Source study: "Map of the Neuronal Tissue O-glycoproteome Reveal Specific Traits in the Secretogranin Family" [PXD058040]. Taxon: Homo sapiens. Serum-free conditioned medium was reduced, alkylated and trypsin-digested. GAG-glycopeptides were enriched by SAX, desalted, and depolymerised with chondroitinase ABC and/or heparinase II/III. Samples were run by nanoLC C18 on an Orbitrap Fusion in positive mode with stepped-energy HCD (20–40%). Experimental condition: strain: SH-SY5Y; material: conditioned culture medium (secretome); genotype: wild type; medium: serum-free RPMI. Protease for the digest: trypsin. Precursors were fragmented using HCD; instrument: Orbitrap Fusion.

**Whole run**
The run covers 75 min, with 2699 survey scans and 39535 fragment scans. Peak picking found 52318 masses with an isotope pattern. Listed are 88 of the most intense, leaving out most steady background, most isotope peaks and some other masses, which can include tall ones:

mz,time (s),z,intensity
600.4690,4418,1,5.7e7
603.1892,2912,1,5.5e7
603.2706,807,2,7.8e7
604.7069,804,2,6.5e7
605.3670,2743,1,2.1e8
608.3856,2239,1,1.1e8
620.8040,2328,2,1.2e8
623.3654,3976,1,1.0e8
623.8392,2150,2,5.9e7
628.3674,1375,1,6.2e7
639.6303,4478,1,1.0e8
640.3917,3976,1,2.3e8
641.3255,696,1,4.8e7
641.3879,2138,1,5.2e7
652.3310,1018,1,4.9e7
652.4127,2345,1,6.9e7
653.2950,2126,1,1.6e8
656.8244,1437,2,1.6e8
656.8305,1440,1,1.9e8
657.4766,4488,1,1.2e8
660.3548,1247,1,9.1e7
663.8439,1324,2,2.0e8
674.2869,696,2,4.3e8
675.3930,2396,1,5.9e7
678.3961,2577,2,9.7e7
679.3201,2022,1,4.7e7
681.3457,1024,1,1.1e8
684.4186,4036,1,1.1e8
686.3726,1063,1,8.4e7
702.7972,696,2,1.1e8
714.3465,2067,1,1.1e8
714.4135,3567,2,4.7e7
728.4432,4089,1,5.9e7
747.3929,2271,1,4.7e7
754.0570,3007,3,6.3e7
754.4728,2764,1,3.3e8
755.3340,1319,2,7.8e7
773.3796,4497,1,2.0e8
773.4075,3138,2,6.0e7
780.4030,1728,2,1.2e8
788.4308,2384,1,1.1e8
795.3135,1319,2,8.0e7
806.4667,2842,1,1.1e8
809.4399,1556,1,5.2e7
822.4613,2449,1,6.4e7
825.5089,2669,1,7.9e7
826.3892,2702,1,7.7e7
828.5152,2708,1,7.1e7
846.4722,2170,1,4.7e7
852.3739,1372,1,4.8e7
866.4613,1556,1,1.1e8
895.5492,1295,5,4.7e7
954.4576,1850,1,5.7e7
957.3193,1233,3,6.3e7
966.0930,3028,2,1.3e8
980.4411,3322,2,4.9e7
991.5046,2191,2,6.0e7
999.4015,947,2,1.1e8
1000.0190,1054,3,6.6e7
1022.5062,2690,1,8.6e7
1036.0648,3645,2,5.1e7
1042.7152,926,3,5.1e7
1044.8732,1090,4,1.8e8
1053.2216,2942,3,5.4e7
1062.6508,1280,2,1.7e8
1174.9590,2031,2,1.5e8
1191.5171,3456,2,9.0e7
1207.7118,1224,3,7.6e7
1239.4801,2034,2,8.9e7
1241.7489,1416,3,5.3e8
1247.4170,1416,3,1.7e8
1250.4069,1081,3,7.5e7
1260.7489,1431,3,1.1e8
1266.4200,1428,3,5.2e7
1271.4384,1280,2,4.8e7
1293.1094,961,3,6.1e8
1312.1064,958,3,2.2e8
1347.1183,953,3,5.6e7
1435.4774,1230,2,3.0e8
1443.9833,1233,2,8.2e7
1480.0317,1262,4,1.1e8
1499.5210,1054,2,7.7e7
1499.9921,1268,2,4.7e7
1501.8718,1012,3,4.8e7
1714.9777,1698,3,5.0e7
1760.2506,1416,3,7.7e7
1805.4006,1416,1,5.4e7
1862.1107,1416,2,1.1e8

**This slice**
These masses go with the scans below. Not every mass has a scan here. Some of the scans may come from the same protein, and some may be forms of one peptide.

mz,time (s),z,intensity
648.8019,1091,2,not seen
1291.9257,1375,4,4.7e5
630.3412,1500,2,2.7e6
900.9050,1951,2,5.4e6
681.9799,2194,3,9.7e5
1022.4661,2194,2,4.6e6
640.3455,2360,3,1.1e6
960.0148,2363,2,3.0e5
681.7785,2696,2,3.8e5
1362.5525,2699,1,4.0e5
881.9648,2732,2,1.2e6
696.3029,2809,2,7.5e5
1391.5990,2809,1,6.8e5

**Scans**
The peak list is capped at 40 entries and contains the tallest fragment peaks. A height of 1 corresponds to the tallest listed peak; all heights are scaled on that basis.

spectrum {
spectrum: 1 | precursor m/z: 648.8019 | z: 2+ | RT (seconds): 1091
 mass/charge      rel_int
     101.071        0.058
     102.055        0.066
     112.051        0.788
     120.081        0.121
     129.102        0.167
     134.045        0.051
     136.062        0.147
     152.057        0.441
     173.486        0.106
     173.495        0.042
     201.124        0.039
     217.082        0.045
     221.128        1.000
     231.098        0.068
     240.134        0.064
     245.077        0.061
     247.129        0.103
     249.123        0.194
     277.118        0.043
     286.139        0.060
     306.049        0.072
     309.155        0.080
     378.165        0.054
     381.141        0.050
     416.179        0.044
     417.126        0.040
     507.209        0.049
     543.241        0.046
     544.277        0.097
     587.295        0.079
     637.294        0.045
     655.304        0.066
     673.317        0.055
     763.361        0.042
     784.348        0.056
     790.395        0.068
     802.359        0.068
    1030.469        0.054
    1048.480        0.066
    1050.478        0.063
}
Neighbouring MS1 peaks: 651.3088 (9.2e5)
Marked peaks:
134.045: y1 +D
247.129: y2 +I
790.395: y7
1048.480: y9 +EE
249.123: b2 +TF
378.165: b3 +E
507.209: b4 +E
763.361: b6 +KQ
1050.478: b9 +GTE
1030.469: y9-18
221.128: a2
231.098: int. TE
277.118: int. FE
416.179: int. QGTE
101.071: Q immonium
102.055: E immonium
120.081: F immonium
First choice: TFEEKQGTEID
Confidence in the match: 99%

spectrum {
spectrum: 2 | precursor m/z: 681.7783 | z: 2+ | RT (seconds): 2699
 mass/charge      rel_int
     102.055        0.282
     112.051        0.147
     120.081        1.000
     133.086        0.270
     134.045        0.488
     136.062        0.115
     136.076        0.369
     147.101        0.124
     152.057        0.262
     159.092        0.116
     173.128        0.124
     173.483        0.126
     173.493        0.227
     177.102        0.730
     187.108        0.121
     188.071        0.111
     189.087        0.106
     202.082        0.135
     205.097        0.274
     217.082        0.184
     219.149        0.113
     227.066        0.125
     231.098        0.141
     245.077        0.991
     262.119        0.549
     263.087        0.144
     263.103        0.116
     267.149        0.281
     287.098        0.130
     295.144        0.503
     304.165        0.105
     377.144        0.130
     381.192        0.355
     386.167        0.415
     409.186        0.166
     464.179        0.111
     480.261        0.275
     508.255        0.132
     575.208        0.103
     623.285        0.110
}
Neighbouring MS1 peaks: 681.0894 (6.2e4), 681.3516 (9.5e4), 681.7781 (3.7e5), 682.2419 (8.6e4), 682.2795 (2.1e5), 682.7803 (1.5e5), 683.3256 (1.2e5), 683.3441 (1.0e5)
Marked peaks:
134.045: y1 +D
263.087: y2 +E
205.097: b2 +GF
262.119: b3 +G
409.186: b4 +F
508.255: b5 +V
623.285: b6 +D
245.077: y2-18
177.102: a2
381.192: a4
480.261: a5
189.087: int. SE-28
202.082: int. NS
217.082: int. SE
263.103: int. DF
304.165: int. GFV
377.144: int. DFN
464.179: int. DFNS
102.055: E immonium
120.081: F immonium
First choice: GFGFVDFNSEED
Confidence in the match: 99%

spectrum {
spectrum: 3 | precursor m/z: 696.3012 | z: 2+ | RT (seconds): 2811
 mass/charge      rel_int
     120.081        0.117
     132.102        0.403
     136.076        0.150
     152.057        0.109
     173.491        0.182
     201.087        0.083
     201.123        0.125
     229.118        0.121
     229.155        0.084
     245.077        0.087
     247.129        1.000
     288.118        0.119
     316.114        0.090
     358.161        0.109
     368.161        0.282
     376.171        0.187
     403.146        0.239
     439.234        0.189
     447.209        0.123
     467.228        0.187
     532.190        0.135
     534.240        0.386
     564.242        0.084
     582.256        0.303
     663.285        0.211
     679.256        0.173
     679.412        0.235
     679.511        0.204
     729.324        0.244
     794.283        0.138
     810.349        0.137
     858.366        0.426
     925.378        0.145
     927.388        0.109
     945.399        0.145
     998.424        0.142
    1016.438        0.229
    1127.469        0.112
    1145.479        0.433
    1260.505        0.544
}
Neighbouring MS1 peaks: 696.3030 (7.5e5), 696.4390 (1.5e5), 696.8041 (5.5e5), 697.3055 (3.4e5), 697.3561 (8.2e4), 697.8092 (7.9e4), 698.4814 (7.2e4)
Marked peaks:
132.102: y1 +L
247.129: y2 +D
376.171: y3 +E
447.209: y4 +A
534.240: y5 +S
663.285: y6 +E
810.349: y7 +F
925.378: y8 +D
368.161: b3 +FGY
467.228: b4 +V
582.256: b5 +D
729.324: b6 +F
858.366: b7 +E
945.399: b8 +S
1016.438: b9 +A
1145.479: b10 +E
1260.505: b11 +D
229.118: y2-18
358.161: y3-18
564.242: b5-18
927.388: b8-18
998.424: b9-18
1127.469: b10-18
439.234: a4
201.087: int. AE
245.077: int. ED
288.118: int. ESA
316.114: int. AED
403.146: int. SAED
120.081: F immonium
136.076: Y immonium
First choice: FGYVDFESAEDL
Confidence in the match: 98%

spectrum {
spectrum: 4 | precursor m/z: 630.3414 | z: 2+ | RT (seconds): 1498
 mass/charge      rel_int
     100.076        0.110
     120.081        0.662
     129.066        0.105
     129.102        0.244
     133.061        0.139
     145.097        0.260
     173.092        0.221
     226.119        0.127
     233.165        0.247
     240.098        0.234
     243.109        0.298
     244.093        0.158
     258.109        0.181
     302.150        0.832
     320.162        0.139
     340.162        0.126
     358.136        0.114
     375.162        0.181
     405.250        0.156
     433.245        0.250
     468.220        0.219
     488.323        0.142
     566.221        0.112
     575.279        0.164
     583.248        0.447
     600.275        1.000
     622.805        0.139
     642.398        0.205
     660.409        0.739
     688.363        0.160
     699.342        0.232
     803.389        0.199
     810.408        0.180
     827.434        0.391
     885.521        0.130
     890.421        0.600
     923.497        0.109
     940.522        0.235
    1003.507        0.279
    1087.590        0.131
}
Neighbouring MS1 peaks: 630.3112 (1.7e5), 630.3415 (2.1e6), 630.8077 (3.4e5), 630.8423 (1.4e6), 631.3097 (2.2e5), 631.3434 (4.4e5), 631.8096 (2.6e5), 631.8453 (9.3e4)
Marked peaks:
133.061: y1 +N
375.162: y3 +NQ
600.275: y5 +PQ
699.342: y6 +V
827.434: y7 +K
940.522: y8 +I
1087.590: y9 +F
173.092: b2 +AT
320.162: b3 +F
433.245: b4 +I
660.409: b6 +KV
885.521: b8 +PQ
243.109: y2-18
244.093: y2-17
358.136: y3-17
583.248: y5-17
810.408: y7-17
923.497: y8-17
302.150: b3-18
642.398: b6-18
145.097: a2
405.250: a4
226.119: int. PQ
340.162: int. PQN
468.220: int. PQNQ
488.323: int. FIKV
120.081: F immonium
First choice: ATFIKVPQNQN
Confidence in the match: 99%

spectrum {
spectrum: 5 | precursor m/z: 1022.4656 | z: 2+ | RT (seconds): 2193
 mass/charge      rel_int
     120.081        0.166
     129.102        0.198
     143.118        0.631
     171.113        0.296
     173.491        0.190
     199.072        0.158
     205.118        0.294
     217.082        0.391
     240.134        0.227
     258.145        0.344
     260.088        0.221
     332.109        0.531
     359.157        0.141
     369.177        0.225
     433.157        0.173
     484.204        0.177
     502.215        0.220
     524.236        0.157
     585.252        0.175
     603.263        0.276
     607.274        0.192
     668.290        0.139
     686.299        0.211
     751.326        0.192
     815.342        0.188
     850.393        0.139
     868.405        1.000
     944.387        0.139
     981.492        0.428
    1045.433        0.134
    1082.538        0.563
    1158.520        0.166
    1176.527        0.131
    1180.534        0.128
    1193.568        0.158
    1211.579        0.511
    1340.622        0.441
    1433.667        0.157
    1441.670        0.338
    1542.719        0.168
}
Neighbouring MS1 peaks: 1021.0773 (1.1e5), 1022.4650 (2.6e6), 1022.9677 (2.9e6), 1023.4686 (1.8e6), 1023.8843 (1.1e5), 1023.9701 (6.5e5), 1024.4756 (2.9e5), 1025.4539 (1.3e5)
Marked peaks:
205.118: y2 +SV
524.236: y5 +FDG
868.405: y8 +KES
981.492: y9 +L
1082.538: y10 +T
1211.579: y11 +E
1340.622: y12 +E
1441.670: y13 +T
1542.719: y14 +T
171.113: b2 +GL
258.145: b3 +S
502.215: b5 +ED
603.263: b6 +T
1176.527: b11
1433.667: b13 +KE
359.157: y4-18
850.393: y8-18
1193.568: y11-18
240.134: b3-18
369.177: b4-18
484.204: b5-18
585.252: b6-18
686.299: b7-18
815.342: b8-18
944.387: b9-18
1045.433: b10-18
1158.520: b11-18
143.118: a2
199.072: int. SE-18
217.082: int. SE
260.088: int. DGS
332.109: int. SED
433.157: int. SEDT
120.081: F immonium
First choice: GLSEDTTEETLKESFDGSV
Confidence in the match: 99%

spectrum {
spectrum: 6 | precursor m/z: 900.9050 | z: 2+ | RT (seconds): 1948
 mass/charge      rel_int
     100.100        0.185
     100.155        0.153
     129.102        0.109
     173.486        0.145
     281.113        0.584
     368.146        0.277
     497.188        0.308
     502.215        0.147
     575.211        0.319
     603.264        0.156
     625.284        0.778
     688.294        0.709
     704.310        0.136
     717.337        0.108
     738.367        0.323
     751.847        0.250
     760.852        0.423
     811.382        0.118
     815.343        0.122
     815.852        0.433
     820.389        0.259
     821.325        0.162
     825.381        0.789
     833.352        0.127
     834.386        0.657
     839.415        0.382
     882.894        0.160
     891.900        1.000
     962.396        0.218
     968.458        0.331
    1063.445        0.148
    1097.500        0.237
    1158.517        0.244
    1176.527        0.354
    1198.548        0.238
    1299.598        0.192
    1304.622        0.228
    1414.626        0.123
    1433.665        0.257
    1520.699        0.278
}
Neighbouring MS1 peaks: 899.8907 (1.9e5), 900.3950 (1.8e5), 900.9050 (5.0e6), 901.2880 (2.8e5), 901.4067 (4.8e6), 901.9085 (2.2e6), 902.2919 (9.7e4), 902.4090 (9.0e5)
Relative to scan 5, the neutral mass is about 243.12 Da lighter. The peaks in common include that scan's b5, b6, b11 and b13. Moved by the same mass: that scan's y5 to 281.113 (y2 here), y8 to 625.284 (y5 here), y9 to 738.367 (y6 here), y10 to 839.415 (y7 here), y11 to 968.458 (y8 here).
Marked peaks:
281.113: y2 +FD
368.146: y3 +S
497.188: y4 +E
625.284: y5 +K
738.367: y6 +L
839.415: y7 +T
968.458: y8 +E
1097.500: y9 +E
1198.548: y10 +T
1299.598: y11 +T
1414.626: y12 +D
815.852: y14^2 +SE
502.215: b5
603.264: b6 +T
704.310: b7 +T
833.352: b8 +E
962.396: b9 +E
1063.445: b10 +T
1176.527: b11 +L
1304.622: b12 +K
1433.665: b13 +E
717.337: b13^2
1520.699: b14 +S
760.852: b14^2
834.386: b15^2 +F
815.343: b8-18
1158.517: b11-18
751.847: b14-18^2
825.381: b15-18^2
891.900: parent-18^2
First choice: GLSEDTTEETLKESFD
Confidence in the match: 99%

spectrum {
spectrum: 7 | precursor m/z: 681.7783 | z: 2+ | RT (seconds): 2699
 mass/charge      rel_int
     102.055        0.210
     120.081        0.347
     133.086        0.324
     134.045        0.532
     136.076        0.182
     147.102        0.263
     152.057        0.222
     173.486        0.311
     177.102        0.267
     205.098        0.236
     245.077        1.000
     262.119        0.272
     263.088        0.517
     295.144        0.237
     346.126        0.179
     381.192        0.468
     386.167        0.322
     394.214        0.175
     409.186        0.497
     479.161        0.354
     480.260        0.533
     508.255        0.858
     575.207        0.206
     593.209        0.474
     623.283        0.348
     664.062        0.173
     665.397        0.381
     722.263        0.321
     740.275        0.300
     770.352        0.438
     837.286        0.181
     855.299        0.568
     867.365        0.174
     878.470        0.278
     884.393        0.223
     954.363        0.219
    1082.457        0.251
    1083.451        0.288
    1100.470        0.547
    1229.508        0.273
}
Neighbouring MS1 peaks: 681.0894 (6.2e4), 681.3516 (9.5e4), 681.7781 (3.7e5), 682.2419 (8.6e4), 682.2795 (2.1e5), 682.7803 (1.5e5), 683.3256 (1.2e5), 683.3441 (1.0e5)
The same precursor as scan 2 and at about the same time. The peaks in common include that scan's b2, b3, b4, b5, b6, y1 and y2.
Marked peaks:
134.045: y1 +D
263.088: y2 +E
479.161: y4 +SE
593.209: y5 +N
740.275: y6 +F
855.299: y7 +D
954.363: y8 +V
205.098: b2 +GF
262.119: b3 +G
409.186: b4 +F
508.255: b5 +V
623.283: b6 +D
770.352: b7 +F
884.393: b8 +N
1100.470: b10 +SE
1229.508: b11 +E
245.077: y2-18
722.263: y6-18
837.286: y7-18
867.365: b8-17
1082.457: b10-18
1083.451: b10-17
177.102: a2
381.192: a4
480.260: a5
346.126: int. SEE
102.055: E immonium
120.081: F immonium
First choice: GFGFVDFNSEED
Confidence in the match: 99%

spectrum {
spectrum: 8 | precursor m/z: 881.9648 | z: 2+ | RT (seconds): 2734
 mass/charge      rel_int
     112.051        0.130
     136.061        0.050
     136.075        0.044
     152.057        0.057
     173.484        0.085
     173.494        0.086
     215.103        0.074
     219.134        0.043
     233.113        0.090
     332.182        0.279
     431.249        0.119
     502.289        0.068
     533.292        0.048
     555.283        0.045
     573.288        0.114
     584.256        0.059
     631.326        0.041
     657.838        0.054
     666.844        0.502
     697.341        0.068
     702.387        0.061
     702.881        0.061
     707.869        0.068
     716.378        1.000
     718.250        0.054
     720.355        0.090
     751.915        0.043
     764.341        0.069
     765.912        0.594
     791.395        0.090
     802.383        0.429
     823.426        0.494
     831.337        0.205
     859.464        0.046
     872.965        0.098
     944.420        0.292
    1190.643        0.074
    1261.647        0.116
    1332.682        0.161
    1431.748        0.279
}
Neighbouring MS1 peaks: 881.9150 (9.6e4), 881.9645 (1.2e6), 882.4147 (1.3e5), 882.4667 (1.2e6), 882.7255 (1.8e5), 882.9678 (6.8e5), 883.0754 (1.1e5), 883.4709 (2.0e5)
Marked peaks:
233.113: y2 +DV
332.182: y3 +V
431.249: y4 +V
502.289: y5 +A
1190.643: y11
573.288: b6
720.355: b7 +F
791.395: b8 +A
1261.647: b12
631.326: b12^2
1332.682: b13 +A
666.844: b13^2
1431.748: b14 +V
716.378: b14^2
765.912: b15^2 +V
823.426: b16^2 +D
215.103: y2-18
555.283: b6-18
657.838: b13-18^2
707.869: b14-17^2
872.965: parent-18^2
First choice: TGISDVFAKNDLAVVDV
Confidence in the match: 99%

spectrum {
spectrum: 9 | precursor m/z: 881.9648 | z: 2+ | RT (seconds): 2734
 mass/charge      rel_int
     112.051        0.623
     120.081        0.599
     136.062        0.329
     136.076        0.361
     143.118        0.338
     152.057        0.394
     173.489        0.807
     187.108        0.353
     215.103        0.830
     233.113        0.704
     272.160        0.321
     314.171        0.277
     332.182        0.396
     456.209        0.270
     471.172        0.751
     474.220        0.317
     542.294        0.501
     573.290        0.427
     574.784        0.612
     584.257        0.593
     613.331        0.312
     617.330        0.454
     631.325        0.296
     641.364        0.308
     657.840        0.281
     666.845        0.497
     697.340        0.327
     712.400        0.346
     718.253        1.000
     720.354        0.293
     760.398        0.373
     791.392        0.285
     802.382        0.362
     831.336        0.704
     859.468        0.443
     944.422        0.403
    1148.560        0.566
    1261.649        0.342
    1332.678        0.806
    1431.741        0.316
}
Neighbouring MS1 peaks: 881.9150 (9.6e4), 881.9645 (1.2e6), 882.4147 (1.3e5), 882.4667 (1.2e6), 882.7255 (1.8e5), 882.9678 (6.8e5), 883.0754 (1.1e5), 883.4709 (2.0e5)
Same precursor as scan 8 and at about the same time. The peaks in common include scan 8's b8, b12, b12^2, b13, b13^2, b14, y2 and y3.
Marked peaks:
233.113: y2 +DV
332.182: y3 +V
272.160: b3 +TGI
474.220: b5 +SD
573.290: b6 +V
720.354: b7 +F
791.392: b8 +A
1148.560: b11 +KND
574.784: b11^2
1261.649: b12 +L
631.325: b12^2
1332.678: b13 +A
666.845: b13^2
1431.741: b14 +V
215.103: y2-18
314.171: y3-18
456.209: b5-18
657.840: b13-18^2
120.081: F immonium
First choice: TGISDVFAKNDLAVVDV
Confidence in the match: 99%

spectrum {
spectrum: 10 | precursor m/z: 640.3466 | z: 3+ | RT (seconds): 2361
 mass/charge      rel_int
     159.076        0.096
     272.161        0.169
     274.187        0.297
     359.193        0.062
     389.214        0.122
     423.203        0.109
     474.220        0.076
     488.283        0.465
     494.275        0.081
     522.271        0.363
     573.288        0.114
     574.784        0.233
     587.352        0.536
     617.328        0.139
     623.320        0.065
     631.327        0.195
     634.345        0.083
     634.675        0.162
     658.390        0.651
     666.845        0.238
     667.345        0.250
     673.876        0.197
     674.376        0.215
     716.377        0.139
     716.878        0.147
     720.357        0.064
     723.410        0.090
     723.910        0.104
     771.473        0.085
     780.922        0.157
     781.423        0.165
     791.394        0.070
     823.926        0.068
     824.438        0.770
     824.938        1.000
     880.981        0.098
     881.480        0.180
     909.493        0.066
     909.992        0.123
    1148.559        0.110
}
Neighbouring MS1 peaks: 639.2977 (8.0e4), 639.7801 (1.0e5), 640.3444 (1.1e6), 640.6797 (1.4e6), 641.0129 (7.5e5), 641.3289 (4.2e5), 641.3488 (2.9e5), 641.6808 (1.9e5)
Relative to scan 8, this peptide measures about 156.10 Da heavier. Shared peaks include scan 8's b6, b7, b8, b12^2, b13^2 and b14^2. Moved by the same mass: scan 8's y2 to 389.214 (y3 here), y3 to 488.283 (y4 here), y4 to 587.352 (y5 here), y5 to 658.390 (y6 here).
Marked peaks:
274.187: y2 +VR
389.214: y3 +D
488.283: y4 +V
587.352: y5 +V
658.390: y6 +A
771.473: y7 +L
673.876: y12^2
723.410: y13^2 +V
780.922: y14^2 +D
824.438: y15^2 +S
880.981: y16^2 +I
909.493: y17^2 +G
159.076: b2 +TG
272.161: b3 +I
359.193: b4 +S
474.220: b5 +D
573.288: b6 +V
720.357: b7 +F
791.394: b8 +A
1148.559: b11 +KND
574.784: b11^2
631.327: b12^2 +L
666.845: b13^2 +A
716.377: b14^2 +V
634.345: parent-18^3
634.675: parent-17^3
667.345: b13^2 iso1
674.376: y12^2 iso1
716.878: b14^2 iso1
723.910: y13^2 iso1
781.423: y14^2 iso1
824.938: y15^2 iso1
881.480: y16^2 iso1
909.992: y17^2 iso1
First choice: TGISDVFAKNDLAVVDVR
Confidence in the match: 99%

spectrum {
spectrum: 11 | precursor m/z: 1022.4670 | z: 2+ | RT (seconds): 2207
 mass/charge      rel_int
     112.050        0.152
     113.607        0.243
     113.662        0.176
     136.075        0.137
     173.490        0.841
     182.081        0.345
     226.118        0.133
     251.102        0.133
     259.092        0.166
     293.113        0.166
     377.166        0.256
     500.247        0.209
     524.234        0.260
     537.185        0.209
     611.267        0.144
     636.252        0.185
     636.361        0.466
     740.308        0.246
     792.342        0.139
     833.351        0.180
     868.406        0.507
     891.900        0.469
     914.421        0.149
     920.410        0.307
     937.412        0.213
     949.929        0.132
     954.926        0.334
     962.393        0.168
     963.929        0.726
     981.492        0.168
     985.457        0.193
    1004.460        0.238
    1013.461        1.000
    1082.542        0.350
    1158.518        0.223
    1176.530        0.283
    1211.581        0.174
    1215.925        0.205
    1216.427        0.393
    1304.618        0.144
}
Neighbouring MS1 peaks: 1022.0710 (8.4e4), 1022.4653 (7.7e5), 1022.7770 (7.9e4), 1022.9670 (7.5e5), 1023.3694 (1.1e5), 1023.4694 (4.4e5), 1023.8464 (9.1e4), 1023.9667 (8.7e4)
The same precursor as scan 5 and at about the same time. Shared peaks include scan 5's b11, y5, y8, y9, y10 and y11.
Marked peaks:
377.166: y4
524.234: y5 +F
611.267: y6 +S
740.308: y7 +E
868.406: y8 +K
981.492: y9 +L
1082.542: y10 +T
1211.581: y11 +E
937.412: y17^2
833.351: b8
962.393: b9 +E
1176.530: b11 +TL
1304.618: b12 +K
891.900: b16^2
920.410: b17^2 +G
963.929: b18^2 +S
1158.518: b11-18
954.926: b18-18^2
1013.461: parent-18^2
259.092: int. EE
First choice: GLSEDTTEETLKESFDGSV
Confidence in the match: 99%

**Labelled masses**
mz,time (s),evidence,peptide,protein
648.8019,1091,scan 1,TFEEKQGTEID,NCL
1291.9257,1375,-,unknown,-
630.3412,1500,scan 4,ATFIKVPQNQN,NCL
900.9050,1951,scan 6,GLSEDTTEETLKESFD,NCL
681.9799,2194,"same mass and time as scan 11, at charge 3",GLSEDTTEETLKESFDGSV,NCL
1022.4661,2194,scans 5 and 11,GLSEDTTEETLKESFDGSV,NCL
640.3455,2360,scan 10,TGISDVFAKNDLAVVDVR,NCL
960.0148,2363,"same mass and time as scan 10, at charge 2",TGISDVFAKNDLAVVDVR,NCL
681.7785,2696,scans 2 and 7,GFGFVDFNSEED,NCL
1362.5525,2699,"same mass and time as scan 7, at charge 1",GFGFVDFNSEED,NCL
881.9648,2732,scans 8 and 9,TGISDVFAKNDLAVVDV,NCL
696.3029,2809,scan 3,FGYVDFESAEDL,NCL
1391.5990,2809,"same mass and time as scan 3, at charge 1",FGYVDFESAEDL,NCL

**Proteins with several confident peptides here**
- Scans 1, 2, 3, 4, 5, 6, 7, 8, 9, 10 and 11: 8 peptides of Nucleolin (NCL, P19338). These scans cover residues 325-342, 349-360, 445-455, 509-519, 578-596 and 611-622 of its 710 residues.